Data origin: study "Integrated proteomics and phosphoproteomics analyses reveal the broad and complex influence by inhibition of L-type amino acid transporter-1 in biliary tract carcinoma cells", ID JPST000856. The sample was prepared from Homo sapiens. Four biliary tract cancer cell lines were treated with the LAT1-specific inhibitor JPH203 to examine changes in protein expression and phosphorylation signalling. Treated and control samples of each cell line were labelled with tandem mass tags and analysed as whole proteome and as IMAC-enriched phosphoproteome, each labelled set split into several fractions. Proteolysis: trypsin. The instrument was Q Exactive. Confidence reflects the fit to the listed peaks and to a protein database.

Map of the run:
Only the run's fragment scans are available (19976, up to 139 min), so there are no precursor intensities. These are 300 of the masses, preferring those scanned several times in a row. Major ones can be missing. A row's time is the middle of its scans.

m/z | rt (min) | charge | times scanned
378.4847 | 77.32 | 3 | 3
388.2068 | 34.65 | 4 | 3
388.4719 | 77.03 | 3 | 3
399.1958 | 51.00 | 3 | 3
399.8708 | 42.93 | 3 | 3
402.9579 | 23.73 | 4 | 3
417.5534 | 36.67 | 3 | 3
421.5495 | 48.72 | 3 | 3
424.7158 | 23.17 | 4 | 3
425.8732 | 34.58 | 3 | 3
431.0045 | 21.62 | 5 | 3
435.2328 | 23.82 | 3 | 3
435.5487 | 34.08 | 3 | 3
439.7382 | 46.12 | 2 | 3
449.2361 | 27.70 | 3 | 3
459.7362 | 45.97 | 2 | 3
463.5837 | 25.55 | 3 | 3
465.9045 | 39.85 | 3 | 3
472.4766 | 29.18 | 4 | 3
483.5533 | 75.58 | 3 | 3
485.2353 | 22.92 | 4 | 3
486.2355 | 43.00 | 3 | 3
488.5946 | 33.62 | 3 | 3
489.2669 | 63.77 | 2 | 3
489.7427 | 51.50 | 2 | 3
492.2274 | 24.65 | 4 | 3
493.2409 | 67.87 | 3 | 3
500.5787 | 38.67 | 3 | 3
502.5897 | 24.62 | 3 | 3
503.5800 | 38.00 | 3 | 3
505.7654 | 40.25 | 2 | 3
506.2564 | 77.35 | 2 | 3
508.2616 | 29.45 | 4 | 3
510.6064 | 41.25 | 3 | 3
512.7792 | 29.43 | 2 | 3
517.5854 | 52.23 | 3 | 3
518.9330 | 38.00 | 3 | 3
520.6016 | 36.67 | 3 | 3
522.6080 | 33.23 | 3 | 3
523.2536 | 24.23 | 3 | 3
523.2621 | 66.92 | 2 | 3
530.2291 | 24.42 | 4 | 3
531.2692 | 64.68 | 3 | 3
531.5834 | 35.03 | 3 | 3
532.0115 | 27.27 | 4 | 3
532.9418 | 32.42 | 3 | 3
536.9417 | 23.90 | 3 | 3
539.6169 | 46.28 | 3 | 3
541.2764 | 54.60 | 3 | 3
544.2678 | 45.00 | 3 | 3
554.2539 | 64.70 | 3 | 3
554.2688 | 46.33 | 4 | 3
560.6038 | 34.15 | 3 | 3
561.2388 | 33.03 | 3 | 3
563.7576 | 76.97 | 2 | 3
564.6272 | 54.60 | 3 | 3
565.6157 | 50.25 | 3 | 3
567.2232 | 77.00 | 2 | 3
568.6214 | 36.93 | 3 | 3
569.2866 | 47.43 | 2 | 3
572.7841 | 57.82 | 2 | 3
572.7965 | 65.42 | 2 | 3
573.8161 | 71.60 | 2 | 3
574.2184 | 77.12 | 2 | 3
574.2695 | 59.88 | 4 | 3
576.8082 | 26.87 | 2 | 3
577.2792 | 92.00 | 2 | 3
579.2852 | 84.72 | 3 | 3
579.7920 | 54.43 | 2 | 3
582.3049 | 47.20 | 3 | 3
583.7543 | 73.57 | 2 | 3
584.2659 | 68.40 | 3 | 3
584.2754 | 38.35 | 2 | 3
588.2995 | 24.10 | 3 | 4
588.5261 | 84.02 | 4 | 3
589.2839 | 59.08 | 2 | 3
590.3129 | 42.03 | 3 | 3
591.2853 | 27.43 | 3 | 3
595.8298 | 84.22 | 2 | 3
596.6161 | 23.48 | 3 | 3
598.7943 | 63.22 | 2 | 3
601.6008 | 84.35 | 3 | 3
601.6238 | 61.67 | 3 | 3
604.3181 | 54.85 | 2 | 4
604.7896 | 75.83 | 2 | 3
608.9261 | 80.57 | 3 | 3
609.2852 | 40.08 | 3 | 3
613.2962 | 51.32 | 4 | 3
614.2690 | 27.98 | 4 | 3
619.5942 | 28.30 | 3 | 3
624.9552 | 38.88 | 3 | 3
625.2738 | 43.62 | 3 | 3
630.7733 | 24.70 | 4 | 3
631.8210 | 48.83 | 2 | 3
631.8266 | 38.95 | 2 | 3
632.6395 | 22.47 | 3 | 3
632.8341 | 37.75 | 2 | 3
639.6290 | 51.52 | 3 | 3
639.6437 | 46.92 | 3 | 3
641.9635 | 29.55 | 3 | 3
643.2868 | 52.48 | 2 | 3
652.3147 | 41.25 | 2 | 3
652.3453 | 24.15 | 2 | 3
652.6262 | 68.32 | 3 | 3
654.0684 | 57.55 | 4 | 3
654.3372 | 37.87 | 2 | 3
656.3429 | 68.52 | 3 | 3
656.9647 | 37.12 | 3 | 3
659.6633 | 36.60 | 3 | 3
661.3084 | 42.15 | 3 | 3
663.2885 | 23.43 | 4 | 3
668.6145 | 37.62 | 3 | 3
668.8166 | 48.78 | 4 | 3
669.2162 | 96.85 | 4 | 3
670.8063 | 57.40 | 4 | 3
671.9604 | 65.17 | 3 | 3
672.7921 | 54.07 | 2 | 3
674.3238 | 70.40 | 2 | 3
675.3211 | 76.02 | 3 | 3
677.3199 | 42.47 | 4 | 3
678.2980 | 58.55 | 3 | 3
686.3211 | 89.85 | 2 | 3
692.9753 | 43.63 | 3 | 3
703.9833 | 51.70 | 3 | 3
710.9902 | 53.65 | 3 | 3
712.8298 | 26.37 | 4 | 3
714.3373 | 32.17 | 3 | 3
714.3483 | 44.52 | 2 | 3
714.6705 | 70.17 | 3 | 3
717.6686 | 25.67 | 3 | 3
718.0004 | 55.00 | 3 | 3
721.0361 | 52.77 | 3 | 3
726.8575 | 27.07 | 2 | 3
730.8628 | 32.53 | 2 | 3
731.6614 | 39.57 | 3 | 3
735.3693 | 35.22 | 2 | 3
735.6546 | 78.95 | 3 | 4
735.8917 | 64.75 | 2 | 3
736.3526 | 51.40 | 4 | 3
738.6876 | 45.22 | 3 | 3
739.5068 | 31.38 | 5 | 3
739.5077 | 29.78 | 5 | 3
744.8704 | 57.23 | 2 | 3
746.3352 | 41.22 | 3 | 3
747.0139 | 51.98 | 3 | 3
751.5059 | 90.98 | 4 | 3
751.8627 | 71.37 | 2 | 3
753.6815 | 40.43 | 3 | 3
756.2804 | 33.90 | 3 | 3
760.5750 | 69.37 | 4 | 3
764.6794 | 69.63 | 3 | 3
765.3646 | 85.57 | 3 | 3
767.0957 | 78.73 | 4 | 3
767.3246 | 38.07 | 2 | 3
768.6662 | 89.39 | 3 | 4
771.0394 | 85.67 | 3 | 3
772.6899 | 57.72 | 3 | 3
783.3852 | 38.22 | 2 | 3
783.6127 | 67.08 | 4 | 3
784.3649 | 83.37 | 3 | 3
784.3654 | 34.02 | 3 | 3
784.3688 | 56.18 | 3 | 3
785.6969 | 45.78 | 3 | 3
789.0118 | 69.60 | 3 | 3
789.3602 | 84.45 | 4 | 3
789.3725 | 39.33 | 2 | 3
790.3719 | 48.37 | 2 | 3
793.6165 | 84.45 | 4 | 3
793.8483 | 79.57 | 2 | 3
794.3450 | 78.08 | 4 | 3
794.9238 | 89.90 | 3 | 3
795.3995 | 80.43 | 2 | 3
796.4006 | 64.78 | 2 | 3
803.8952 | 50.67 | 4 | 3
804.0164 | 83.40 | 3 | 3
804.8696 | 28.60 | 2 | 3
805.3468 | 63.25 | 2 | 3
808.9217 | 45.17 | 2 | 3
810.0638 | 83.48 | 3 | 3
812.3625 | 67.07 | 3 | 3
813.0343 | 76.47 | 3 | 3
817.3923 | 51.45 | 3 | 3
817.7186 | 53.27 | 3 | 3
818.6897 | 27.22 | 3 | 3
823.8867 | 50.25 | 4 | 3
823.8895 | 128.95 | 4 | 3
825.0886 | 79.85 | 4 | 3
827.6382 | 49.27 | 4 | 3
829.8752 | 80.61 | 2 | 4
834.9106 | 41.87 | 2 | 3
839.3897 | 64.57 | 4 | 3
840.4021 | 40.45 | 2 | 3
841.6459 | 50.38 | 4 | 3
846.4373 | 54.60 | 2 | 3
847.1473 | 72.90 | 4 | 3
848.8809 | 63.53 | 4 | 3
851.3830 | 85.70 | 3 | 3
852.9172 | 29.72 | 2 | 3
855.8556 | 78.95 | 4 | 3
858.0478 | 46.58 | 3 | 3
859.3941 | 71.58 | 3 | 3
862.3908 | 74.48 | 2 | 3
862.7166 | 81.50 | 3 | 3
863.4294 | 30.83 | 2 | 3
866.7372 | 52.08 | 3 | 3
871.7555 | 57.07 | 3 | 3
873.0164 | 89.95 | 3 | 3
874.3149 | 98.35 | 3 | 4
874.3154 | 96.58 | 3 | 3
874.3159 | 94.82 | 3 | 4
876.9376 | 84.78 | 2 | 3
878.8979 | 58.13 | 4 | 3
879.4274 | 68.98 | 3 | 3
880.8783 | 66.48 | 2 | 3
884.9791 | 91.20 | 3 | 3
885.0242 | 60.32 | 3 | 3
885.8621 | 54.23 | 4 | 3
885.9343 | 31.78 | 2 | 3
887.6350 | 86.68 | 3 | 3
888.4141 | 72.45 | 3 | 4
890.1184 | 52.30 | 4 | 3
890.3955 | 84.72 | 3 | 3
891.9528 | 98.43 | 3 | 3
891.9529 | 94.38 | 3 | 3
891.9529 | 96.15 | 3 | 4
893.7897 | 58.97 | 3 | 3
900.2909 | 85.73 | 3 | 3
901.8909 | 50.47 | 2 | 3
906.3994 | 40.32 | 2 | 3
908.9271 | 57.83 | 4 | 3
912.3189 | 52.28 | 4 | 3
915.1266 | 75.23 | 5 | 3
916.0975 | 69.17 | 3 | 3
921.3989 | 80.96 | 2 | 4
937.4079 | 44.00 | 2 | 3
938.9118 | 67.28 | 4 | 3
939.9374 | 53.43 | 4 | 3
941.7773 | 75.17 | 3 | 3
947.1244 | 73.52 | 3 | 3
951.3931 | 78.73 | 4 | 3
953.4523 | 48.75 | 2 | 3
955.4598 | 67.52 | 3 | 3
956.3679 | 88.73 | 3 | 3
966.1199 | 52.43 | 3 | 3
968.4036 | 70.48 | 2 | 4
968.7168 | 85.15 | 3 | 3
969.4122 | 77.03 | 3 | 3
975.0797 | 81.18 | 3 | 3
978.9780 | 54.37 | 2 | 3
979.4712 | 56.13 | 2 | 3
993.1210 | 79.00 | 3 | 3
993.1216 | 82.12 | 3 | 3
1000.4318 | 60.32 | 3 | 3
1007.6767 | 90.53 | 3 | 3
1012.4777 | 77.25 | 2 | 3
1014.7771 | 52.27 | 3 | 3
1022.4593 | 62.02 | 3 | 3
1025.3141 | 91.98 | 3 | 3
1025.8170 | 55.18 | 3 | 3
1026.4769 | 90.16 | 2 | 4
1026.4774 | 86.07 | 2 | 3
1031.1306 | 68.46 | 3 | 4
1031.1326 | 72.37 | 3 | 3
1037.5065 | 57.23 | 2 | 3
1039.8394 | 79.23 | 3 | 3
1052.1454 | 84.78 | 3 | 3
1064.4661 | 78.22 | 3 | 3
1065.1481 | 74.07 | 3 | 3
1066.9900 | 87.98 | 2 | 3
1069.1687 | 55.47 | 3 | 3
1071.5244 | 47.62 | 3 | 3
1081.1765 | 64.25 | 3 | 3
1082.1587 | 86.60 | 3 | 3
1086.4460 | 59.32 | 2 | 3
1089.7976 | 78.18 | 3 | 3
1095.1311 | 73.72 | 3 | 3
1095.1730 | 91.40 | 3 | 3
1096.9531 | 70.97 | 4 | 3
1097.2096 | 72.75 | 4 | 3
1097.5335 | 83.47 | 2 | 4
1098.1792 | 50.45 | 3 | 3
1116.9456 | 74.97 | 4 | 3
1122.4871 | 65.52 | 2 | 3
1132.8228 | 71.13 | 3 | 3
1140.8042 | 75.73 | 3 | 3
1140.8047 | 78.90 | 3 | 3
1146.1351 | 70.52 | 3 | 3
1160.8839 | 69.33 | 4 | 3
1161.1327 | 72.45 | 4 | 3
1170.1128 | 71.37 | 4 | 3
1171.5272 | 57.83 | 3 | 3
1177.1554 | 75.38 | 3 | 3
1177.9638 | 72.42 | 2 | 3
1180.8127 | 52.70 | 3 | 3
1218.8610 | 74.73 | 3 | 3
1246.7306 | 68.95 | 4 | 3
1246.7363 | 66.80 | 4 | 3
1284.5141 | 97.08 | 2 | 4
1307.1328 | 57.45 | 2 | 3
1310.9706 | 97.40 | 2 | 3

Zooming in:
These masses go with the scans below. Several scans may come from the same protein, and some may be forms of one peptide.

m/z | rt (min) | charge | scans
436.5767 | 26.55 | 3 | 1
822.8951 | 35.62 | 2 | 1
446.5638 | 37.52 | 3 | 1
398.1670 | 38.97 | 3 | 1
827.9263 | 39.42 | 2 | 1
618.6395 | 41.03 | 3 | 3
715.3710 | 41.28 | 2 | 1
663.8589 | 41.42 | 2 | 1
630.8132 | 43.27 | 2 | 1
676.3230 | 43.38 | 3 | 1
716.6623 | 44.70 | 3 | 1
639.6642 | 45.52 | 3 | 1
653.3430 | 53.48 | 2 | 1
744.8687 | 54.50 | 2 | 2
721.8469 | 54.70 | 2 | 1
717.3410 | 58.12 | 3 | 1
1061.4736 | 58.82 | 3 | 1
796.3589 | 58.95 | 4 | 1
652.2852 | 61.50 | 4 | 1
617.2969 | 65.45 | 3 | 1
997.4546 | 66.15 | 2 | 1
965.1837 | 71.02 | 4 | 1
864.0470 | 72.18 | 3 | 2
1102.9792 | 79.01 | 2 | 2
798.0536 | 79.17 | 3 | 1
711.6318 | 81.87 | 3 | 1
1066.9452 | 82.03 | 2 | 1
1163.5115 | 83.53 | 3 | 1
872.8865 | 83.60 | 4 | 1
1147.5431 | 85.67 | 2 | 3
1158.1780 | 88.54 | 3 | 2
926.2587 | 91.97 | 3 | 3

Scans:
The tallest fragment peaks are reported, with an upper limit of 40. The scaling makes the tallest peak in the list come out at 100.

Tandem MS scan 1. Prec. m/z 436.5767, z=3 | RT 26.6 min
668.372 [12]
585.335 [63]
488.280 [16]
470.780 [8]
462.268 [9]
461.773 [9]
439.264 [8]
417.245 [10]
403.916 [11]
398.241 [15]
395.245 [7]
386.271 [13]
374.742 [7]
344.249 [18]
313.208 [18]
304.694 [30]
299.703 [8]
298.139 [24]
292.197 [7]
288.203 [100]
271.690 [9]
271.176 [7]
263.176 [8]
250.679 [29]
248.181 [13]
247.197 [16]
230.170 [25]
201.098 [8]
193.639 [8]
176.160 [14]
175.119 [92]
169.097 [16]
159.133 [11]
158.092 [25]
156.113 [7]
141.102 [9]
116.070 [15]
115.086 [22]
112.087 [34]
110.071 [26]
Peak identities: 175.119 y1+ | 288.203 y2+ | 417.245 y3+ | 488.280 y4+ | 585.335 y5+ | 386.271 b1+ | 193.639 b1++ | 271.690 b2++ | 158.092 y1-NH3+ | 271.176 y2-NH3+ | 668.372 y6-H3PO4+ | 263.176 b2-NH3++ | 313.208 b3-H3PO4++ | 461.773 b6-H3PO4++ | 403.916 prec-H3PO4+++ | 141.102 PA-CO internal | 169.097 PA internal | 298.139 PAE internal | 112.087 imm(R-NH3) | 230.170 intact tag
Sequence: (tmt)-RRT(ph)PAEIR (secure)
From: DnaJ homolog subfamily C member 11 (DNAJC11, Q9NVH1)

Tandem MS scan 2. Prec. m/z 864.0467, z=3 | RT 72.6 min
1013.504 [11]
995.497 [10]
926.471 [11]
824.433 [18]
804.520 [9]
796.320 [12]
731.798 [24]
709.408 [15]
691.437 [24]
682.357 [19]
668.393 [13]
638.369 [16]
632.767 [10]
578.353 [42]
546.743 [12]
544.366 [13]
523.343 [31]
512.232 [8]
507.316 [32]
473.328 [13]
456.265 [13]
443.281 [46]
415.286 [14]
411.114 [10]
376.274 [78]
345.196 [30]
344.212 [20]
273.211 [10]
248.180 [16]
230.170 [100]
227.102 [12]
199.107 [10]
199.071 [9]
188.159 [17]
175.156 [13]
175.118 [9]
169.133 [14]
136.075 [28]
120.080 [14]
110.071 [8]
Peak identities: 376.274 y1+ | 507.316 y2+ | 578.353 y3+ | 691.437 y4+ | 804.520 y5+ | 344.212 b1+ | 136.075 imm(Y) | 230.170 intact tag
Sequence: (tmt)-NDREY(ph)DSGDT(ph)DEIIAMK(tmt) (uncertain) or (tmt)-NDREY(ph)DS(ph)GDTDEIIAMK(tmt) (outside chance) or (tmt)-NDREYDS(ph)GDT(ph)DEIIAMK(tmt) (outside chance)
The fragments leave the site open.
From: Nucleolar protein 8 (NOL8, Q76FK4)

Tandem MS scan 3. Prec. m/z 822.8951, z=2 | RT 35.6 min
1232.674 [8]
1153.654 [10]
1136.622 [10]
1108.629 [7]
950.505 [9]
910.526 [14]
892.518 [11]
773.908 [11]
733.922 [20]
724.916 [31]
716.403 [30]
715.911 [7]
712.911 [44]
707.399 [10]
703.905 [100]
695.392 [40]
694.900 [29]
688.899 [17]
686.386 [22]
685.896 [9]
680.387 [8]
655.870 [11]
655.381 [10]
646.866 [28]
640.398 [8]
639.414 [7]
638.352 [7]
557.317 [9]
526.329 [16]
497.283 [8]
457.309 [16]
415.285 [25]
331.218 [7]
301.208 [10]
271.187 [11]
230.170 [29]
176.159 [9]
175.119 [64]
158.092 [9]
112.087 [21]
Peak identities: 175.119 y1+ | 331.218 y2+ | 557.317 y4+ | 301.208 b1+ | 457.309 b2+ | 158.092 y1-NH3+ | 526.329 b3-H2O+ | 639.414 b4-H2O+ | 640.398 b4-NH3+ | 773.908 prec-H3PO4++ | 112.087 imm(R-NH3) | 230.170 intact tag
Sequence: (tmt)-ARSLPS(ph)S(ph)PERR (favoured) or (tmt)-ARS(ph)LPSS(ph)PERR (outside chance) or (tmt)-ARS(ph)LPS(ph)SPERR (outside chance)
The fragments leave the site open.
From: Protein phosphatase 1 regulatory subunit 3D (PPP1R3D, O95685)

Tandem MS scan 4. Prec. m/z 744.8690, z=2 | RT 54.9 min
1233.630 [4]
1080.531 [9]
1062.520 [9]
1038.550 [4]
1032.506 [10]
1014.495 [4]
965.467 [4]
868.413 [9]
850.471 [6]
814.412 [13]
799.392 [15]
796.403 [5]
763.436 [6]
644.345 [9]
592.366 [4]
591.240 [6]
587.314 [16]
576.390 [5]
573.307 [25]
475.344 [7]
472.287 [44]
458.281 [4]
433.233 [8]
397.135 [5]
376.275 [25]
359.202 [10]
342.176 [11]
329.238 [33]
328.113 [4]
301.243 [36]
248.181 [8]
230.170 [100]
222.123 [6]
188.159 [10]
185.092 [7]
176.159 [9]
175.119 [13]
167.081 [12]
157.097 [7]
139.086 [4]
Peak identities: 175.119 y1+ | 359.202 y3+ | 472.287 y4+ | 587.314 y5+ | 799.392 y7+ | 329.238 b1+ | 342.176 y3-NH3+ | 868.413 y8-H3PO4+ | 965.467 y9-H3PO4+ | 1062.520 y10-H3PO4+ | 592.366 b4-H3PO4+ | 301.243 a1+ | 328.113 PDD internal | 230.170 intact tag
Sequence: (tmt)-VPPS(ph)PDDLPSR (secure)
From: Synaptotagmin-like protein 1 (SYTL1, Q8IYJ3)

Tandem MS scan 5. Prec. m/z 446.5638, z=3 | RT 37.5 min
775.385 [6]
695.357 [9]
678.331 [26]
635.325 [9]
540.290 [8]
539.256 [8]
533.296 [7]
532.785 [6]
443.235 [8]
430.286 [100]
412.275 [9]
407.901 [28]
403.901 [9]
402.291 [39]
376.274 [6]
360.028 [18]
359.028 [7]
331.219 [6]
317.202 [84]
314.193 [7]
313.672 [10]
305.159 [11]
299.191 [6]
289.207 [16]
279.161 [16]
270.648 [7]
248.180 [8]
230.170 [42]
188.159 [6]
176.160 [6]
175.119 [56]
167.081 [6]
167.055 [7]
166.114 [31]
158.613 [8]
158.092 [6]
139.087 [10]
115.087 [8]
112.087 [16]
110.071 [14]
Peak identities: 175.119 y1+ | 331.219 y2+ | 166.114 y2++ | 279.161 y4++ | 317.202 b1+ | 430.286 b2+ | 158.092 y1-NH3+ | 314.193 y2-NH3+ | 443.235 y3-NH3+ | 540.290 y4-NH3+ | 270.648 y4-NH3++ | 313.672 y5-H3PO4++ | 412.275 b2-H2O+ | 533.296 b8-H3PO4++ | 289.207 a1+ | 402.291 a2+ | 112.087 imm(R-NH3) | 230.170 intact tag
Sequence: (tmt)-SLPSS(ph)PERR (probable) or (tmt)-SLPS(ph)SPERR (outside chance)
The fragments leave the site open.
From: Protein phosphatase 1 regulatory subunit 3D (PPP1R3D, O95685)

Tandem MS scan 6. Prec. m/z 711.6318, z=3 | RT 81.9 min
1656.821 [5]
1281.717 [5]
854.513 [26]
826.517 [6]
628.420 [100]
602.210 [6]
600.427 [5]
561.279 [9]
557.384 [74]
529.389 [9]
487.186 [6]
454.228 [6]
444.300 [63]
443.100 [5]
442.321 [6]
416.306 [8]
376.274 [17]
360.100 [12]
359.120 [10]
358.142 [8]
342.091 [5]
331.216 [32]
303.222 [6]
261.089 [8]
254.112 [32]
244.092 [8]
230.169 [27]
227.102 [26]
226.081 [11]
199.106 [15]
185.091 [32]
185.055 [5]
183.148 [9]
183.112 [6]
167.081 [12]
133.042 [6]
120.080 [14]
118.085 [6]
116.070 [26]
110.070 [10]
Peak identities: 116.070 y1+ | 443.100 y3+ | 331.216 b1+ | 444.300 b2+ | 557.384 b3+ | 628.420 b4+ | 854.513 b6+ | 185.091 y2-H3PO4+ | 303.222 a1+ | 416.306 a2+ | 529.389 a3+ | 600.427 a4+ | 826.517 a6+ | 199.106 PE-CO internal | 226.081 NE-H2O internal | 227.102 PE internal | 244.092 NE internal | 261.089 EM internal | 358.142 PEM internal | 359.120 EDN internal | 487.186 PEME internal | 602.210 PEMED internal | 133.042 imm(C(cam)) | 230.169 intact tag
Sequence: (tmt)-TLLAPEMEDNEMSC(cam)S(ph)P (probable) or (tmt)-TLLAPEMEDNEMS(ph)C(cam)SP (outside chance)
The fragments leave the site open.
From: tRNA (cytidine(32)/guanosine(34)-2'-O)-methyltransferase (FTSJ1, Q9UET6)

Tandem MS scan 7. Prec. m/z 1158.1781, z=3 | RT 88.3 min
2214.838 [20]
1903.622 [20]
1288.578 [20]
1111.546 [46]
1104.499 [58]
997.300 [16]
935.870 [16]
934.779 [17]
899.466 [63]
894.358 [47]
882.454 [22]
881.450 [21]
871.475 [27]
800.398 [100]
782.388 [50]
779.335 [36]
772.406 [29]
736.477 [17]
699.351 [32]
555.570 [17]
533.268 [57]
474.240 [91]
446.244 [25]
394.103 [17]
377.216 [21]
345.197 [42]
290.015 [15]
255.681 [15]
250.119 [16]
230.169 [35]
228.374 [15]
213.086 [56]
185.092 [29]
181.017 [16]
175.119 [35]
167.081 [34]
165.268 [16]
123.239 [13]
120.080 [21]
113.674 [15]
Peak identities: 175.119 y1+ | 533.268 y4+ | 779.335 y6+ | 894.358 y7+ | 1104.499 y9+ | 345.197 b1+ | 474.240 b2+ | 699.351 b4+ | 800.398 b5+ | 899.466 b6+ | 1111.546 b8+ | 782.388 b5-H2O+ | 881.450 b6-H2O+ | 446.244 a2+ | 772.406 a5+ | 871.475 a6+ | 167.081 PS-H2O internal | 185.092 PS internal | 213.086 PD internal | 394.103 ES(ph)P internal | 120.080 imm(F) | 230.169 intact tag | 882.454 b6-H2O+ iso1
Sequence: (tmt)-DEPQTVPDVPSFGES(ph)PPLS(ph)PIDMDTQER (uncertain) or (tmt)-DEPQTVPDVPS(ph)FGESPPLS(ph)PIDMDTQER (outside chance) or (tmt)-DEPQTVPDVPS(ph)FGES(ph)PPLSPIDMDTQER (outside chance)
The fragments leave the site open.
From: Transcription factor JunD (JUND, P17535)

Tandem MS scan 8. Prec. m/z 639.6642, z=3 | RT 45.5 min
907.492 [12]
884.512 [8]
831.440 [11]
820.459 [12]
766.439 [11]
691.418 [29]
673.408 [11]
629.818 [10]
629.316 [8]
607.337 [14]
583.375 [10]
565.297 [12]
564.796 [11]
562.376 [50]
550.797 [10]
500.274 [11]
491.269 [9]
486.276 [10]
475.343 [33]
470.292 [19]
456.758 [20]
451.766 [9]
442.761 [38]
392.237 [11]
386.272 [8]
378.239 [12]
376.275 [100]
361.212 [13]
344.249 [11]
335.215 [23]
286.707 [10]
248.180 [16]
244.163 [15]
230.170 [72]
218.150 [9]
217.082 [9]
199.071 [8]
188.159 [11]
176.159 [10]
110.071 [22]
Peak identities: 376.275 y1+ | 475.343 y2+ | 562.376 y3+ | 691.418 y4+ | 820.459 y5+ | 907.492 y6+ | 386.272 b1+ | 244.163 b2++ | 673.408 y4-H2O+ | 470.292 b2-NH3+ | 583.375 b3-NH3+ | 335.215 b4-H3PO4++ | 392.237 b5-H3PO4++ | 456.758 b6-H3PO4++ | 500.274 b7-H3PO4++ | 564.796 b8-H3PO4++ | 629.316 b9-H3PO4++ | 199.071 ES-H2O internal | 217.082 ES internal | 230.170 intact tag | 565.297 b8-H3PO4++ iso1 | 629.818 b9-H3PO4++ iso1
Sequence: (tmt)-RTLS(ph)NESEESVK(tmt) (secure)
From: Lysine-specific demethylase 2B (KDM2B, Q8NHM5)

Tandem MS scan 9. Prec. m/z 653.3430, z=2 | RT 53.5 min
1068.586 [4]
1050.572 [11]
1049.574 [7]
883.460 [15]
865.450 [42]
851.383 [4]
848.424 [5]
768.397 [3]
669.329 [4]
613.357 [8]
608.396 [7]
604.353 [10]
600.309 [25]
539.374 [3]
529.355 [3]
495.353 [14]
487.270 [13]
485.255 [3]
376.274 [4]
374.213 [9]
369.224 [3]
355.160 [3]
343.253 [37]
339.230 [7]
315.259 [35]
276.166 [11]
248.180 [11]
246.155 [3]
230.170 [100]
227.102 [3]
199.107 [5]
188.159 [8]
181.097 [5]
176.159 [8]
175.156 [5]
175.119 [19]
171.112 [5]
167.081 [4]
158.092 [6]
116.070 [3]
Peak identities: 175.119 y1+ | 246.155 y2+ | 374.213 y3+ | 600.309 y5+ | 343.253 b1+ | 539.374 b3+ | 158.092 y1-NH3+ | 669.329 y6-H3PO4+ | 768.397 y7-H3PO4+ | 865.450 y8-H3PO4+ | 608.396 b4-H3PO4+ | 315.259 a1+ | 604.353 prec-H3PO4++ | 199.107 PE-CO internal | 227.102 PE internal | 355.160 PEQ internal | 230.170 intact tag
Sequence: (tmt)-IPVS(ph)PEQAR (secure)
From: Actin-related protein 8 (ACTR8, Q9H981)

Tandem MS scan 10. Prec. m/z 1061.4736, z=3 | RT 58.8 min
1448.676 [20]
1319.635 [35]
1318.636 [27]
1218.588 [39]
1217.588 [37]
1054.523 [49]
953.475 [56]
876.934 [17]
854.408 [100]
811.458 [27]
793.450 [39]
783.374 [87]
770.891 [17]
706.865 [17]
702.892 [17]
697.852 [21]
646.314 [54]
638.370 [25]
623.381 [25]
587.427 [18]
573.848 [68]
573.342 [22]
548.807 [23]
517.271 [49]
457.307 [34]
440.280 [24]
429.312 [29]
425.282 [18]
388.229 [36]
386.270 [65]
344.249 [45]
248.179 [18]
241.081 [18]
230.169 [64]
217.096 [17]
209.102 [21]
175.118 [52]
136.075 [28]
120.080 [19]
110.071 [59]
Peak identities: 175.118 y1+ | 388.229 y3+ | 517.271 y4+ | 646.314 y5+ | 783.374 y6+ | 854.408 y7+ | 953.475 y8+ | 1054.523 y9+ | 1217.588 y10+ | 1318.636 y11+ | 386.270 b1+ | 457.307 b2+ | 440.280 b2-NH3+ | 623.381 b4-H2O+ | 811.458 b6-H3PO4+ | 429.312 a2+ | 209.102 AH internal | 110.071 imm(H) | 120.080 imm(F) | 136.075 imm(Y) | 230.169 intact tag | 1218.588 y10+ iso1 | 1319.635 y11+ iso1
Sequence: (tmt)-RAPSTS(ph)PS(ph)FEGTQETYTVAHEENVR (outside chance) or (tmt)-RAPS(ph)TSPS(ph)FEGTQETYTVAHEENVR (outside chance) or (tmt)-RAPSTS(ph)PSFEGT(ph)QETYTVAHEENVR (outside chance) or (tmt)-RAPS(ph)TSPSFEGT(ph)QETYTVAHEENVR (outside chance)
The fragments leave the site open.
From: MAPK regulated corepressor interacting protein 2 (MCRIP2, Q9BUT9), if the peptide is right

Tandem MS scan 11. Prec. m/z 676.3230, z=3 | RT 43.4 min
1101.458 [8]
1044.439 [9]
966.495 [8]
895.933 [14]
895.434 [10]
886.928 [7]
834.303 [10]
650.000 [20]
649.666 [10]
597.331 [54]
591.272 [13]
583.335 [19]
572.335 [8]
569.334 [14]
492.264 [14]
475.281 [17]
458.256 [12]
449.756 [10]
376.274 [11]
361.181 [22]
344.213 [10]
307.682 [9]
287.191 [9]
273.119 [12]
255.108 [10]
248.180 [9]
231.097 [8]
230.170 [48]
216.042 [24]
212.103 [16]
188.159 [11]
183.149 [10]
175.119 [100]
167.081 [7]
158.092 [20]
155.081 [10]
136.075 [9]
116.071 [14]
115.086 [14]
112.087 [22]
Peak identities: 175.119 y1+ | 361.181 y3+ | 591.272 y5+ | 834.303 y6+ | 1044.439 y8+ | 1101.458 y9+ | 287.191 b1+ | 344.213 b2+ | 458.256 b3+ | 307.682 b4++ | 492.264 b8++ | 597.331 b10++ | 158.092 y1-NH3+ | 273.119 y2-NH3+ | 966.495 b8-NH3+ | 155.081 GP internal | 212.103 PN internal | 231.097 TE internal | 112.087 imm(R-NH3) | 136.075 imm(Y) | 216.042 imm(Y(ph)) | 230.170 intact tag
Sequence: (tmt)-GGNRPNTGPLY(ph)TEADR (secure)
From: Pleckstrin homology domain-containing family A member 5 (PLEKHA5, Q9HAU0)

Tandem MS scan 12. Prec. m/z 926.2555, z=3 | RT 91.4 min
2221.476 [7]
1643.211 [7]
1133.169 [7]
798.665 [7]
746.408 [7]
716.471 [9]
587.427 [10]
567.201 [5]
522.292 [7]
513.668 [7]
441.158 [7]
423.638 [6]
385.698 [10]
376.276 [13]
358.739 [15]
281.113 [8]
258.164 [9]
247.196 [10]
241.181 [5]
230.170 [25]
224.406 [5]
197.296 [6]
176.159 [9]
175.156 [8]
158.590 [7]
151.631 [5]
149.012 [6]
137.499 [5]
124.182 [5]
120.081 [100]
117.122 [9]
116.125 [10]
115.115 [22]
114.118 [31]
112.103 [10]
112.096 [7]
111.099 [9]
Peak identities: no ion series assigned
Sequence: no reliable match

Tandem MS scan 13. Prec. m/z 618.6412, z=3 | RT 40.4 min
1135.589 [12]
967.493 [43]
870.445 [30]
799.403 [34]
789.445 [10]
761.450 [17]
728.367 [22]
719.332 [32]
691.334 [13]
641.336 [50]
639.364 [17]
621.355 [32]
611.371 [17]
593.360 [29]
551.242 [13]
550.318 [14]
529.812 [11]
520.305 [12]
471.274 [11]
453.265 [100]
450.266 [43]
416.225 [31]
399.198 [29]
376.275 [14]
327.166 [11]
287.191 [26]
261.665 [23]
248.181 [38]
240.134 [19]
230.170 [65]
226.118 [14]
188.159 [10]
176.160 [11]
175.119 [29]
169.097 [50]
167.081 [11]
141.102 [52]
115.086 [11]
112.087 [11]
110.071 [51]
Peak identities: 175.119 y1+ | 416.225 y4+ | 641.336 y6+ | 728.367 y7+ | 799.403 y8+ | 870.445 y9+ | 967.493 y10+ | 1135.589 y12+ | 287.191 b1+ | 551.242 b3+ | 719.332 b5+ | 399.198 y4-NH3+ | 453.265 b3-H3PO4+ | 550.318 b4-H3PO4+ | 621.355 b5-H3PO4+ | 789.445 b7-H3PO4+ | 691.334 a5+ | 141.102 PA-CO internal | 169.097 PA internal | 226.118 PQ internal | 240.134 APA internal | 327.166 PAAS internal | 112.087 imm(R-NH3) | 230.170 intact tag
Sequence: (tmt)-GPS(ph)PAPAPAASPQPGSR (secure)
From: Zinc finger protein ZFPM1 (ZFPM1, Q8IX07)

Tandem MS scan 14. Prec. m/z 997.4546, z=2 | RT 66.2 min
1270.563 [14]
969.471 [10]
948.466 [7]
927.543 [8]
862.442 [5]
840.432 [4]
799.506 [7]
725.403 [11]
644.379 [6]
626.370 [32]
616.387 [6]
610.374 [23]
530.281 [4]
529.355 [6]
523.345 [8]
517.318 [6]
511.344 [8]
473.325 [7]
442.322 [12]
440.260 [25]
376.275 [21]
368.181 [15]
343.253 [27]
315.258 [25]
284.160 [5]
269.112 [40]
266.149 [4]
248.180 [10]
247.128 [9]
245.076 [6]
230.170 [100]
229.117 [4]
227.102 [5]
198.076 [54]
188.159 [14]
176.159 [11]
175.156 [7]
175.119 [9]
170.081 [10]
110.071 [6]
Peak identities: 376.275 y1+ | 523.345 y2+ | 610.374 y3+ | 725.403 y4+ | 840.432 y5+ | 969.471 y6+ | 1270.563 y9+ | 343.253 b1+ | 442.322 b2+ | 511.344 b3-H3PO4+ | 626.370 b4-H3PO4+ | 315.258 a1+ | 948.466 prec-H3PO4++ | 230.170 intact tag
Sequence: (tmt)-IVS(ph)DGEDEDDSFK(tmt) (secure)
From: DNA excision repair protein ERCC-6-like (ERCC6L, Q2NKX8)

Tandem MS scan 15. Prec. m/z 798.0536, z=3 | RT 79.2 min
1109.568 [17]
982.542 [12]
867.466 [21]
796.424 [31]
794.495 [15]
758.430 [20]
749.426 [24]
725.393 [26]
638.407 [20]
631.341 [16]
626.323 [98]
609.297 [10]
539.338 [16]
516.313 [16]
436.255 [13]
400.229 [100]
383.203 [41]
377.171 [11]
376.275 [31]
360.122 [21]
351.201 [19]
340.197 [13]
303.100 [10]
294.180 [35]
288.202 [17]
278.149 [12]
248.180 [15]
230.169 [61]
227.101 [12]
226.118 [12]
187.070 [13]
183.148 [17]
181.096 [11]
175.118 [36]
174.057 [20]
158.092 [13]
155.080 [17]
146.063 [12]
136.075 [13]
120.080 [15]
Peak identities: 175.118 y1+ | 400.229 y4+ | 626.323 y6+ | 725.393 y7+ | 796.424 y8+ | 867.466 y9+ | 1109.568 y13+ | 174.057 b1+ | 303.100 b2+ | 360.122 b3+ | 158.092 y1-NH3+ | 383.203 y4-NH3+ | 609.297 y6-NH3+ | 146.063 a1+ | 155.080 GP internal | 187.070 EG internal | 226.118 PGA internal | 227.101 PE internal | 436.255 PPLQ internal
Sequence: (ac)-MEGPLT(ph)PPPLQGGGAAAVPEPGAR (probable)
From: Isoform 3 of Inosine-5'-monophosphate dehydrogenase 1 (IMPDH1, P20839-3) (or a close relative)

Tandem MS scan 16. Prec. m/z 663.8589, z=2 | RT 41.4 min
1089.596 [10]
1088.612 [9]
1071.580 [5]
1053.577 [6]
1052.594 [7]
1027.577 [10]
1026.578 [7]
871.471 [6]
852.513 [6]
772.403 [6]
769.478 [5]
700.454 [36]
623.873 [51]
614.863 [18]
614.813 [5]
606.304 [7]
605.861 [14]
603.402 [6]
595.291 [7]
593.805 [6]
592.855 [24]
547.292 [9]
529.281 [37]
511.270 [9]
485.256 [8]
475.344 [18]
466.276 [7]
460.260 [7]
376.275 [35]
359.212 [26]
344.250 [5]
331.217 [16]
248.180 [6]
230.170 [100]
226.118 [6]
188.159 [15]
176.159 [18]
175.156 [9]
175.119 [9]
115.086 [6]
Peak identities: 376.275 y1+ | 475.344 y2+ | 603.402 y3+ | 700.454 y4+ | 359.212 b1+ | 460.260 b2+ | 769.478 y5-H3PO4+ | 529.281 b3-H3PO4+ | 331.217 a1+ | 614.863 prec-H3PO4++ | 230.170 intact tag
Sequence: (tmt)-ETS(ph)PQVK(tmt) (secure)
From: RNA exonuclease 4 (REXO4, Q9GZR2)

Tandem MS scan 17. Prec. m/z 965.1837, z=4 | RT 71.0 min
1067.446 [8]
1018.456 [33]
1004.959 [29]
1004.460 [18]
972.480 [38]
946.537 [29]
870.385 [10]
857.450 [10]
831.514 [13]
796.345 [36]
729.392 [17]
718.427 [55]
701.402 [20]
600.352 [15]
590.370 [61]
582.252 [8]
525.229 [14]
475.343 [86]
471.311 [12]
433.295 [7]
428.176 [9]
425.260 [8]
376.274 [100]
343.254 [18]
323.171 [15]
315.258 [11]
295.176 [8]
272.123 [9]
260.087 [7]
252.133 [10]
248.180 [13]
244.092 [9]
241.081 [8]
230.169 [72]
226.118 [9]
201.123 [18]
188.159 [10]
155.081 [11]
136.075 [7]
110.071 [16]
Peak identities: 376.274 y1+ | 475.343 y2+ | 590.370 y3+ | 718.427 y4+ | 831.514 y5+ | 946.537 y6+ | 343.254 b1+ | 471.311 b2+ | 600.352 b3+ | 729.392 b4+ | 857.450 b5+ | 972.480 b6+ | 701.402 y4-NH3+ | 1067.446 b18-H3PO4++ | 315.258 a1+ | 155.081 GP internal | 226.118 AGP internal | 244.092 QD internal | 252.133 PPG internal | 260.087 SDG internal | 272.123 DGV internal | 323.171 GPAP internal | 428.176 PGASD internal | 525.229 PPGASD internal | 230.169 intact tag
Sequence: (tmt)-LQEEQDGGS(ph)S(ph)DEDRAGPAPPGASDGVDIQDVK(tmt) (favoured) or (tmt)-LQEEQDGGS(ph)SDEDRAGPAPPGAS(ph)DGVDIQDVK(tmt) (outside chance) or (tmt)-LQEEQDGGSS(ph)DEDRAGPAPPGAS(ph)DGVDIQDVK(tmt) (outside chance)
The fragments leave the site open.
From: Probable ATP-dependent RNA helicase DHX34 (DHX34, Q14147)

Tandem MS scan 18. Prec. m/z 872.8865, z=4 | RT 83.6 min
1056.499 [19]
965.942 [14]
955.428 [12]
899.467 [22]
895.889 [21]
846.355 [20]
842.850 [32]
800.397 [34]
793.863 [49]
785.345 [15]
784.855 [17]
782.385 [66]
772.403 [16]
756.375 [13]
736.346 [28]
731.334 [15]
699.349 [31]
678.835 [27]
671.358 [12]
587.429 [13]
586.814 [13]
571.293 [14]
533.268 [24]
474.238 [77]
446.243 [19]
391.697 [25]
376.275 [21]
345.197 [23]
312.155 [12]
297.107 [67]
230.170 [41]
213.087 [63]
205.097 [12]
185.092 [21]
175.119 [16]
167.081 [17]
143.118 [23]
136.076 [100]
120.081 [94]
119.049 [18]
Peak identities: 175.119 y1+ | 533.268 y4+ | 345.197 b1+ | 474.238 b2+ | 571.293 b3+ | 699.349 b4+ | 800.397 b5+ | 899.467 b6+ | 731.334 y6-CH4SO+ | 846.355 y7-CH4SO+ | 1056.499 y9-CH4SO+ | 782.385 b5-H2O+ | 446.243 a2+ | 671.358 a4+ | 772.403 a5+ | 312.155 VPD internal | 120.081 imm(F) | 230.170 intact tag
Sequence: (tmt)-DEPQTVPDVPSFGES(ph)PPLS(ph)PIDM(ox)DTQER (uncertain) or (tmt)-DEPQTVPDVPS(ph)FGESPPLS(ph)PIDM(ox)DTQER (outside chance) or (tmt)-DEPQTVPDVPS(ph)FGES(ph)PPLSPIDM(ox)DTQER (outside chance)
The fragments leave the site open.
From: Transcription factor JunD (JUND, P17535)

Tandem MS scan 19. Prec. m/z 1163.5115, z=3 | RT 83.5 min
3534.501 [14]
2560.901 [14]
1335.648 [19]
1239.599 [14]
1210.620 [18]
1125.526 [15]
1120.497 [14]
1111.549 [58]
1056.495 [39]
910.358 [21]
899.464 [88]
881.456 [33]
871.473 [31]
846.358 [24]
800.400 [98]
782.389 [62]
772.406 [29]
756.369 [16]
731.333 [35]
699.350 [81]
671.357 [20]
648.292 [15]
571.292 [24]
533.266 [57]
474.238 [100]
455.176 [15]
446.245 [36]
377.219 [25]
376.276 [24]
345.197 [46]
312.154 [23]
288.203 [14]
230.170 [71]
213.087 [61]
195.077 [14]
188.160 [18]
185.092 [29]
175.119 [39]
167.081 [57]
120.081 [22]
Peak identities: 175.119 y1+ | 533.266 y4+ | 648.292 y5+ | 910.358 y7+ | 1120.497 y9+ | 345.197 b1+ | 474.238 b2+ | 571.292 b3+ | 699.350 b4+ | 800.400 b5+ | 899.464 b6+ | 1111.549 b8+ | 1210.620 b9+ | 731.333 y6-CH4SO+ | 846.358 y7-CH4SO+ | 1056.495 y9-CH4SO+ | 782.389 b5-H2O+ | 881.456 b6-H2O+ | 446.245 a2+ | 671.357 a4+ | 772.406 a5+ | 871.473 a6+ | 167.081 PS-H2O internal | 185.092 PS internal | 213.087 PD internal | 312.154 VPD internal | 120.081 imm(F) | 230.170 intact tag
Sequence: (tmt)-DEPQTVPDVPSFGES(ph)PPLS(ph)PIDM(ox)DTQER (uncertain) or (tmt)-DEPQTVPDVPS(ph)FGESPPLS(ph)PIDM(ox)DTQER (outside chance) or (tmt)-DEPQTVPDVPS(ph)FGES(ph)PPLSPIDM(ox)DTQER (outside chance)
The fragments leave the site open.
From: Transcription factor JunD (JUND, P17535)

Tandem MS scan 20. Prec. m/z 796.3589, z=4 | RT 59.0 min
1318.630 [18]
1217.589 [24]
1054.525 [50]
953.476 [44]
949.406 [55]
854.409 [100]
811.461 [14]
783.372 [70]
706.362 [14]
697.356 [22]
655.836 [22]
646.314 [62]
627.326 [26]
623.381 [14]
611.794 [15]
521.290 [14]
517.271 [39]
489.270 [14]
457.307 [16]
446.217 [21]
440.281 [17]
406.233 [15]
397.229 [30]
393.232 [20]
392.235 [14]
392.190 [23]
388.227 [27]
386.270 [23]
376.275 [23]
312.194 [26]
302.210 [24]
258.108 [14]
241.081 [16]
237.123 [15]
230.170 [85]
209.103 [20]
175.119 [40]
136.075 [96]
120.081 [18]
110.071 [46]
Peak identities: 175.119 y1+ | 388.227 y3+ | 517.271 y4+ | 646.314 y5+ | 783.372 y6+ | 392.190 y6++ | 854.409 y7+ | 953.476 y8+ | 1054.525 y9+ | 1217.589 y10+ | 1318.630 y11+ | 386.270 b1+ | 457.307 b2+ | 440.281 b2-NH3+ | 623.381 b4-H3PO4+ | 312.194 b4-H3PO4++ | 811.461 b6-H3PO4+ | 406.233 b6-H3PO4++ | 446.217 b6-H2O++ | 611.794 b9-H3PO4++ | 209.103 AH internal | 258.108 QE internal | 110.071 imm(H) | 120.081 imm(F) | 136.075 imm(Y) | 230.170 intact tag
Sequence: (tmt)-RAPS(ph)TSPS(ph)FEGTQETYTVAHEENVR (uncertain) or (tmt)-RAPSTS(ph)PS(ph)FEGTQETYTVAHEENVR (outside chance) or (tmt)-RAPS(ph)TS(ph)PSFEGTQETYTVAHEENVR (outside chance) or (tmt)-RAPS(ph)TSPSFEGT(ph)QETYTVAHEENVR (outside chance)
The fragments leave the site open.
From: MAPK regulated corepressor interacting protein 2 (MCRIP2, Q9BUT9)

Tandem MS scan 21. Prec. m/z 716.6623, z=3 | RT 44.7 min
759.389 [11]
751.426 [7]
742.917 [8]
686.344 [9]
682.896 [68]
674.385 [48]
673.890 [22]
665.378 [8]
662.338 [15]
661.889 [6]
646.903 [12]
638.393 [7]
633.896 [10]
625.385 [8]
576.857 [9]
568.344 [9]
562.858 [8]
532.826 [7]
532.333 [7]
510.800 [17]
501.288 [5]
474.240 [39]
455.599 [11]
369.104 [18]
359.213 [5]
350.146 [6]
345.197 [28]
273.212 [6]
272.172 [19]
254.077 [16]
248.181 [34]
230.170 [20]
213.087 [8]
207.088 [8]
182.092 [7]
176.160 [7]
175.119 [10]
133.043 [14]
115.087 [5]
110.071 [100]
Peak identities: 345.197 b1+ | 576.857 b8++ | 625.385 b9++ | 682.896 b10++ | 751.426 b11++ | 532.333 b7-H2O++ | 532.826 b7-NH3++ | 568.344 b8-NH3++ | 673.890 b10-H2O++ | 674.385 b10-NH3++ | 742.917 b11-NH3++ | 213.087 PD internal | 350.146 PDH internal | 110.071 imm(H) | 133.043 imm(C(cam)) | 230.170 intact tag
Sequence: (tmt)-DRRPLLTAPDHC(cam)S(ph)DDA (probable)
From: RNA exonuclease 4 (REXO4, Q9GZR2)

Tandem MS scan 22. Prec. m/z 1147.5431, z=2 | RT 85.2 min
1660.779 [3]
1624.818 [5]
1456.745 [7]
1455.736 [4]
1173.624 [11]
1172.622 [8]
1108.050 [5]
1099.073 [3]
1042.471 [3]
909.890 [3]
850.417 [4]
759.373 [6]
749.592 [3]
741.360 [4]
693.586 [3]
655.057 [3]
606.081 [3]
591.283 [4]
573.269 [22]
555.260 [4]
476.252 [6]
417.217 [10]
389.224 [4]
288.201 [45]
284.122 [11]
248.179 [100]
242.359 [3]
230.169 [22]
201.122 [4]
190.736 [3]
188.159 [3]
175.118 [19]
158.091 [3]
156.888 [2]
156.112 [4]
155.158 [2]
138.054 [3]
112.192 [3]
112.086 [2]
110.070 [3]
Peak identities: no ion series assigned
Sequence: unidentified

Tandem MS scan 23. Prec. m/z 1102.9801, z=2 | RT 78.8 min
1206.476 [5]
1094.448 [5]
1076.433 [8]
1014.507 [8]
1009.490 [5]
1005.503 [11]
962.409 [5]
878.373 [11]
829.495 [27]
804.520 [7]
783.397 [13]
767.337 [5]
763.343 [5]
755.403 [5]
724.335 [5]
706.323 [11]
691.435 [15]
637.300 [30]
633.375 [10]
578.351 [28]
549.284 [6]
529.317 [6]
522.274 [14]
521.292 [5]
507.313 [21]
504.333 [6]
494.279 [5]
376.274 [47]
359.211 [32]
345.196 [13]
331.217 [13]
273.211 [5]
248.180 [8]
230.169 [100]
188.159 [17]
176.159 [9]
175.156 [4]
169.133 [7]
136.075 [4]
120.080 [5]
Peak identities: 376.274 y1+ | 507.313 y2+ | 578.351 y3+ | 691.435 y4+ | 804.520 y5+ | 359.211 b1+ | 522.274 b2+ | 637.300 b3+ | 706.323 b4-H3PO4+ | 763.343 b5-H3PO4+ | 878.373 b6-H3PO4+ | 331.217 a1+ | 494.279 a2+ | 136.075 imm(Y) | 230.169 intact tag
Sequence: (tmt)-EYDS(ph)GDT(ph)DEIIAMK(tmt) (secure)
From: Nucleolar protein 8 (NOL8, Q76FK4)

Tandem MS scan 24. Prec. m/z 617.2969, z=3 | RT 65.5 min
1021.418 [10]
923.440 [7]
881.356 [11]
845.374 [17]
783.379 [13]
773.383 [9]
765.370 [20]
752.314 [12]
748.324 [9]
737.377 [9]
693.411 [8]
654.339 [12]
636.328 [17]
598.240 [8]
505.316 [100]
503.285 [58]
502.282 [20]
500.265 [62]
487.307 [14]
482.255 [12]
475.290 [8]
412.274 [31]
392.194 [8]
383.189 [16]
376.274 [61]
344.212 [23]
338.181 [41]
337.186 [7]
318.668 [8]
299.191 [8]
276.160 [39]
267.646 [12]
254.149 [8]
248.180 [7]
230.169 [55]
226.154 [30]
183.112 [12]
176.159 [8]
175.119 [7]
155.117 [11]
Peak identities: 376.274 y1+ | 505.316 y2+ | 344.212 b1+ | 598.240 b3+ | 752.314 b5+ | 881.356 b6+ | 487.307 y2-H2O+ | 500.265 b3-H3PO4+ | 654.339 b5-H3PO4+ | 783.379 b6-H3PO4+ | 1021.418 b8-H3PO4+ | 230.169 intact tag
Sequence: (tmt)-NSS(ph)PGEAS(ph)LLEK(tmt) (favoured) or (tmt)-NS(ph)SPGEAS(ph)LLEK(tmt) (outside chance)
The fragments leave the site open.
From: Nucleolar protein 8 (NOL8, Q76FK4)

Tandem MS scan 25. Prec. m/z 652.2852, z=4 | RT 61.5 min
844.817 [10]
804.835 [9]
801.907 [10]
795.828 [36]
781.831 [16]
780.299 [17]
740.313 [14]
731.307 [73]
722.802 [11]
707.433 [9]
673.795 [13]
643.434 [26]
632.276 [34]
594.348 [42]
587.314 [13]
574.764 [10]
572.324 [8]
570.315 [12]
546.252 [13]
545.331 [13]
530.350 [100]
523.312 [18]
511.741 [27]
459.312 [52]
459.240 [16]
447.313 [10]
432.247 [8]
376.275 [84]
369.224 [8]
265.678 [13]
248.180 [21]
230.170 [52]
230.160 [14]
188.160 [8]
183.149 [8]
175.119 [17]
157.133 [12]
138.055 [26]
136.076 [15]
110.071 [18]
Peak identities: 376.275 y1+ | 523.312 y2+ | 594.348 y3+ | 707.433 y4+ | 459.240 b2+ | 511.741 b6++ | 459.312 y2-CH4SO+ | 530.350 y3-CH4SO+ | 643.434 y4-CH4SO+ | 546.252 b7-H3PO4++ | 574.764 b8-H3PO4++ | 632.276 b9-H3PO4++ | 780.299 b11-H3PO4++ | 844.817 b12-H3PO4++ | 136.076 imm(Y) | 230.170 intact tag
Sequence: (tmt)-NDREYDS(ph)GDT(ph)DEIIAM(ox)K(tmt) (secure)
From: Nucleolar protein 8 (NOL8, Q76FK4)

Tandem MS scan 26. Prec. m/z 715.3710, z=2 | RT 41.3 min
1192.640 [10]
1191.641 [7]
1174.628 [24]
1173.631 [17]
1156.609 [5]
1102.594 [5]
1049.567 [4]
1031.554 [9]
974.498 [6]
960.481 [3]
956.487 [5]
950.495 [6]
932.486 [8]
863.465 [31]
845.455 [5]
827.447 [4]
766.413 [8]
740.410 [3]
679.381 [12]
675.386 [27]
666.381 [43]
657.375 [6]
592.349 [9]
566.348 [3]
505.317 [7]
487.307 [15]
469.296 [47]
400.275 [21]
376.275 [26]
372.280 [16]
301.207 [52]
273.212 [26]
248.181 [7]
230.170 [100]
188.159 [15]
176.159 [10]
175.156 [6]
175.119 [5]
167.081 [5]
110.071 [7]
Peak identities: 376.275 y1+ | 505.317 y2+ | 592.349 y3+ | 679.381 y4+ | 766.413 y5+ | 863.465 y6+ | 301.207 b1+ | 400.275 b2+ | 487.307 y2-H2O+ | 845.455 y6-H2O+ | 932.486 y7-H3PO4+ | 1031.554 y8-H3PO4+ | 469.296 b3-H3PO4+ | 566.348 b4-H3PO4+ | 740.410 b6-H3PO4+ | 827.447 b7-H3PO4+ | 956.487 b8-H3PO4+ | 273.212 a1+ | 372.280 a2+ | 666.381 prec-H3PO4++ | 230.170 intact tag
Sequence: (tmt)-AVS(ph)PSSSEK(tmt) (secure)
From: Nucleolar protein 8 (NOL8, Q76FK4)

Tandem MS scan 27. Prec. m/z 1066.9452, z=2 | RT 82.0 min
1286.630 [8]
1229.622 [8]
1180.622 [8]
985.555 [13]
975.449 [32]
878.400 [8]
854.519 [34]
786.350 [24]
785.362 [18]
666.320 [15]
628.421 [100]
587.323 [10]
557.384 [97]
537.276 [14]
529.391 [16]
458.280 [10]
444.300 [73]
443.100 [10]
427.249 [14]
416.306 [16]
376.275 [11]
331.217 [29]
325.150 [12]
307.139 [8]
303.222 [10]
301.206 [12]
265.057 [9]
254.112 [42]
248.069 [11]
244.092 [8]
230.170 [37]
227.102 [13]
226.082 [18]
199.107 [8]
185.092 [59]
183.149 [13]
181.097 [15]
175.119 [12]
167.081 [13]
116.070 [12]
Same neutral mass as scan 6, at another charge and at about the same time. Shared peaks include scan 6's b1+, b2+, b3+, b4+, b6+, y1+ and y3+.
Peak identities: 116.070 y1+ | 443.100 y3+ | 331.217 b1+ | 444.300 b2+ | 557.384 b3+ | 628.421 b4+ | 854.519 b6+ | 985.555 b7+ | 1229.622 b9+ | 185.092 y2-H3PO4+ | 265.057 y2-H2O+ | 303.222 a1+ | 416.306 a2+ | 529.391 a3+ | 199.107 PE-CO internal | 226.082 NE-H2O internal | 227.102 PE internal | 244.092 NE internal | 248.069 SC(cam) internal | 230.170 intact tag
Sequence: (tmt)-TLLAPEMEDNEMSC(cam)S(ph)P (probable)
From: tRNA (cytidine(32)/guanosine(34)-2'-O)-methyltransferase (FTSJ1, Q9UET6)

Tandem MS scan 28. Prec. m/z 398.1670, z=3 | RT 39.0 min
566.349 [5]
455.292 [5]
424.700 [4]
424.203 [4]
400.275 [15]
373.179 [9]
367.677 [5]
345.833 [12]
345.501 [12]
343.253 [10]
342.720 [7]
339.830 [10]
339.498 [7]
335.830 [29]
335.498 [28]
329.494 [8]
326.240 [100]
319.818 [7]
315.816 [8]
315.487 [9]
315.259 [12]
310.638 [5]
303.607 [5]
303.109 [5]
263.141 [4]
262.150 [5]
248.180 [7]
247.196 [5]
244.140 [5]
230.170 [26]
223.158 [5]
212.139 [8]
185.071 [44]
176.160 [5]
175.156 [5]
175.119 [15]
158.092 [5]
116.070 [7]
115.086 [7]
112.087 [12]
Peak identities: no ion series assigned
Sequence: unidentified

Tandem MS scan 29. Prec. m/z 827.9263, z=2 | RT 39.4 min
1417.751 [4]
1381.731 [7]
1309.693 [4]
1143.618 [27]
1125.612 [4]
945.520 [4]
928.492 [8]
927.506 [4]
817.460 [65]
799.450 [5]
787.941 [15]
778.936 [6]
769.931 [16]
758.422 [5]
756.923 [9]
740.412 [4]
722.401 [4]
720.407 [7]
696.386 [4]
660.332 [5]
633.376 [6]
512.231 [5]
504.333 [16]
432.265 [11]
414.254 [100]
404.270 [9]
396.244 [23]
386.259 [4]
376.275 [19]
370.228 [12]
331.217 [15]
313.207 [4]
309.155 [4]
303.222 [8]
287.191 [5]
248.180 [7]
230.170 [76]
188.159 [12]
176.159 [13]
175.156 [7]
Peak identities: 376.275 y1+ | 504.333 y2+ | 633.376 y3+ | 720.407 y4+ | 817.460 y5+ | 945.520 y6+ | 1143.618 y8+ | 331.217 b1+ | 512.231 b2+ | 799.450 y5-H2O+ | 927.506 y6-H2O+ | 928.492 y6-NH3+ | 1125.612 y8-H2O+ | 414.254 b2-H3PO4+ | 740.412 b5-H3PO4+ | 303.222 a1+ | 778.936 prec-H3PO4++ | 230.170 intact tag
Sequence: (tmt)-TT(ph)PTQPSEQK(tmt) (secure)
From: SR-related and CTD-associated factor 4 (SCAF4, O95104)

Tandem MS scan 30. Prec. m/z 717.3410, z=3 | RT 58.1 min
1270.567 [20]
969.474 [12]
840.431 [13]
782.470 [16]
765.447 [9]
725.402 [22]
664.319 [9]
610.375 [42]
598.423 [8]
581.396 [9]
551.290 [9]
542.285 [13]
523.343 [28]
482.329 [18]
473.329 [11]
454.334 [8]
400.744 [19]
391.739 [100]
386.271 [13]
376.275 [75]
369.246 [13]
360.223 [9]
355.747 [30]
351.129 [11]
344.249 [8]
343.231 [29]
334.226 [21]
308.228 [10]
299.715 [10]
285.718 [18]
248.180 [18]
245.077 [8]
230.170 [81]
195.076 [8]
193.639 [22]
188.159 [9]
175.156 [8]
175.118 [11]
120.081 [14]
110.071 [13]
Compared with scan 14, the neutral mass is about 156.11 Da heavier. The peaks in common include scan 14's y1+, y2+, y3+, y4+, y5+, y6+ and y9+. Moved by the same mass: that scan's b2+ to 598.423 (b3+ here).
Peak identities: 376.275 y1+ | 523.343 y2+ | 610.375 y3+ | 725.402 y4+ | 840.431 y5+ | 969.474 y6+ | 1270.567 y9+ | 386.271 b1+ | 193.639 b1++ | 598.423 b3+ | 299.715 b3++ | 482.329 b2-NH3+ | 581.396 b3-NH3+ | 334.226 b4-H3PO4++ | 782.470 b5-H3PO4+ | 391.739 b5-H3PO4++ | 542.285 b8-H3PO4++ | 664.319 b10-H3PO4++ | 245.077 ED internal | 120.081 imm(F) | 230.170 intact tag
Sequence: (tmt)-RIVS(ph)DGEDEDDSFK(tmt) (secure)
From: DNA excision repair protein ERCC-6-like (ERCC6L, Q2NKX8)

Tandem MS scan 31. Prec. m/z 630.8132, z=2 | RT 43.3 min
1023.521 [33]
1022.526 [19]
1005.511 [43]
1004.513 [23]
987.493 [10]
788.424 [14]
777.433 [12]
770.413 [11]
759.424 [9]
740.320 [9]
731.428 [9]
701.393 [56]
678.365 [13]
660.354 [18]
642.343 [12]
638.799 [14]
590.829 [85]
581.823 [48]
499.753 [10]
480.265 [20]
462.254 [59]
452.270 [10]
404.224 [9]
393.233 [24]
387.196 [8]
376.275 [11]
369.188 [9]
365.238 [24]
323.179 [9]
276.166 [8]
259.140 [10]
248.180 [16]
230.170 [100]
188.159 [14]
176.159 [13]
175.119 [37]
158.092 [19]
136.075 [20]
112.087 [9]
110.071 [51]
Peak identities: 175.119 y1+ | 276.166 y2+ | 404.224 y3+ | 701.393 y6+ | 393.233 b1+ | 158.092 y1-NH3+ | 259.140 y2-NH3+ | 387.196 y3-NH3+ | 770.413 y7-H3PO4+ | 462.254 b2-H3PO4+ | 660.354 b4-H3PO4+ | 740.320 b4-H2O+ | 759.424 b5-H3PO4+ | 365.238 a1+ | 581.823 prec-H3PO4++ | 112.087 imm(R-NH3) | 136.075 imm(Y) | 230.170 intact tag
Sequence: (tmt)-YS(ph)PTVQTR (secure)
From: Periplakin (PPL, O60437)

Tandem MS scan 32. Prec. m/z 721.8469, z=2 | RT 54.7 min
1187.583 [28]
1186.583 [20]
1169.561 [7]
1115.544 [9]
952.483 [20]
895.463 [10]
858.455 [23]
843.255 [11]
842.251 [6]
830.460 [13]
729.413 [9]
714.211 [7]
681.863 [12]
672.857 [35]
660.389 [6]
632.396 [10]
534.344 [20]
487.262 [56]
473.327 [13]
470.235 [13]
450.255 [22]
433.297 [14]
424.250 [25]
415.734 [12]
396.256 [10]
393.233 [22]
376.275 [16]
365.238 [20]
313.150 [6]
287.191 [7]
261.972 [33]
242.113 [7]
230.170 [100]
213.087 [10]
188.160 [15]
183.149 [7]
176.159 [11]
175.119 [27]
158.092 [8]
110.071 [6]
Peak identities: 175.119 y1+ | 487.262 y5+ | 393.233 b1+ | 450.255 b2+ | 660.389 b4+ | 158.092 y1-NH3+ | 470.235 y5-NH3+ | 895.463 y9-H3PO4+ | 952.483 y10-H3PO4+ | 729.413 b5-H3PO4+ | 858.455 b6-H3PO4+ | 365.238 a1+ | 632.396 a4+ | 672.857 prec-H3PO4++ | 242.113 PGS internal | 313.150 PGSA internal | 230.170 intact tag
Sequence: (tmt)-YGPLS(ph)EPGSAR (secure)
From: WD repeat-containing protein 13 (WDR13, Q9H1Z4)

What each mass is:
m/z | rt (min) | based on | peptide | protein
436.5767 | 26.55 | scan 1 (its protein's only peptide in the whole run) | (tmt)-RRT(ph)PAEIR | DNAJC11 (rests on one peptide)
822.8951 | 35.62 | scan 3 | (tmt)-ARSLPS(ph)S(ph)PERR (site uncertain) | PPP1R3D
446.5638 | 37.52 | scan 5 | (tmt)-SLPSS(ph)PERR (site uncertain) | PPP1R3D
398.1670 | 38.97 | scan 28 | unlabelled | -
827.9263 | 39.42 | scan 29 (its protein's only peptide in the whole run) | (tmt)-TT(ph)PTQPSEQK(tmt) | SCAF4 (rests on one peptide)
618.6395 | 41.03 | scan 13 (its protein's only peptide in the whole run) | (tmt)-GPS(ph)PAPAPAASPQPGSR | ZFPM1 (rests on one peptide)
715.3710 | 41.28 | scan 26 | (tmt)-AVS(ph)PSSSEK(tmt) | NOL8
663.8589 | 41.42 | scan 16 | (tmt)-ETS(ph)PQVK(tmt) | REXO4
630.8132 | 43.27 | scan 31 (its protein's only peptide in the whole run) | (tmt)-YS(ph)PTVQTR | PPL (rests on one peptide)
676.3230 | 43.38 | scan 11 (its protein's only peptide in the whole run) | (tmt)-GGNRPNTGPLY(ph)TEADR | PLEKHA5 (rests on one peptide)
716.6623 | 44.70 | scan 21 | (tmt)-DRRPLLTAPDHC(cam)S(ph)DDA | REXO4
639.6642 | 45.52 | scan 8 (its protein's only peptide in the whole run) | (tmt)-RTLS(ph)NESEESVK(tmt) | KDM2B (rests on one peptide)
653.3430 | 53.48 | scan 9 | (tmt)-IPVS(ph)PEQAR | ACTR8
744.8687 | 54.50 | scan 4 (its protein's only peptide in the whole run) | (tmt)-VPPS(ph)PDDLPSR | SYTL1 (rests on one peptide)
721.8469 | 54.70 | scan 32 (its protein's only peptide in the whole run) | (tmt)-YGPLS(ph)EPGSAR | WDR13 (rests on one peptide)
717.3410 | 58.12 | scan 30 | (tmt)-RIVS(ph)DGEDEDDSFK(tmt) | ERCC6L
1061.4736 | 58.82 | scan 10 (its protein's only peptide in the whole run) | (tmt)-RAPSTS(ph)PS(ph)FEGTQETYTVAHEENVR (only a guess) | MCRIP2, if the peptide is right (rests on one peptide)
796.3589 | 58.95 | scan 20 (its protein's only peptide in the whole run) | (tmt)-RAPS(ph)TSPS(ph)FEGTQETYTVAHEENVR (site uncertain) | MCRIP2 (rests on one peptide)
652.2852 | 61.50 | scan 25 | (tmt)-NDREYDS(ph)GDT(ph)DEIIAM(ox)K(tmt) | NOL8
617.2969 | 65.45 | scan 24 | (tmt)-NSS(ph)PGEAS(ph)LLEK(tmt) (site uncertain) | NOL8
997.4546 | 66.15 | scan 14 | (tmt)-IVS(ph)DGEDEDDSFK(tmt) | ERCC6L
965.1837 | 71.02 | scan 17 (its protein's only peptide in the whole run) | (tmt)-LQEEQDGGS(ph)S(ph)DEDRAGPAPPGASDGVDIQDVK(tmt) (site uncertain) | DHX34 (rests on one peptide)
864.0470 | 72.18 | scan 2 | (tmt)-NDREY(ph)DSGDT(ph)DEIIAMK(tmt) (site uncertain) | NOL8
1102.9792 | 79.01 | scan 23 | (tmt)-EYDS(ph)GDT(ph)DEIIAMK(tmt) | NOL8
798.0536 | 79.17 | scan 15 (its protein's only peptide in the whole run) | (ac)-MEGPLT(ph)PPPLQGGGAAAVPEPGAR | IMPDH1 (or a close relative) (rests on one peptide)
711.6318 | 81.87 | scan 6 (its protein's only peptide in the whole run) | (tmt)-TLLAPEMEDNEMSC(cam)S(ph)P (site uncertain) | FTSJ1 (rests on one peptide)
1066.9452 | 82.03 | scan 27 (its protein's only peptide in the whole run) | (tmt)-TLLAPEMEDNEMSC(cam)S(ph)P | FTSJ1 (rests on one peptide)
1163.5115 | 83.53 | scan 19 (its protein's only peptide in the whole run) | (tmt)-DEPQTVPDVPSFGES(ph)PPLS(ph)PIDM(ox)DTQER (site uncertain) | JUND (rests on one peptide)
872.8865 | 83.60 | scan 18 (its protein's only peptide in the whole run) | (tmt)-DEPQTVPDVPSFGES(ph)PPLS(ph)PIDM(ox)DTQER (site uncertain) | JUND (rests on one peptide)
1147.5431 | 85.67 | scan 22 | unlabelled | -
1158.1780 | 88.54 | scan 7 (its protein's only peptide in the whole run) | (tmt)-DEPQTVPDVPSFGES(ph)PPLS(ph)PIDMDTQER (site uncertain) | JUND (rests on one peptide)
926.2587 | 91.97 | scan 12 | unlabelled | -

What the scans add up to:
- Scans 2, 23, 24, 25 and 26: 4 peptides of Nucleolar protein 8 (NOL8, Q76FK4). These scans cover residues 372-388, 658-666 and 1097-1108 of its 1167 residues.
- Scans 3 and 5: 2 peptides of Protein phosphatase 1 regulatory subunit 3D (PPP1R3D, O95685). These scans cover residues 72-82 of its 299 residues.
- Scans 14 and 30: 2 peptides of DNA excision repair protein ERCC-6-like (ERCC6L, Q2NKX8). These scans cover residues 1025-1038 of its 1250 residues.
- Scans 16 and 21: 2 peptides of RNA exonuclease 4 (REXO4, Q9GZR2). These scans cover residues 109-115 and 407-422 of its 422 residues.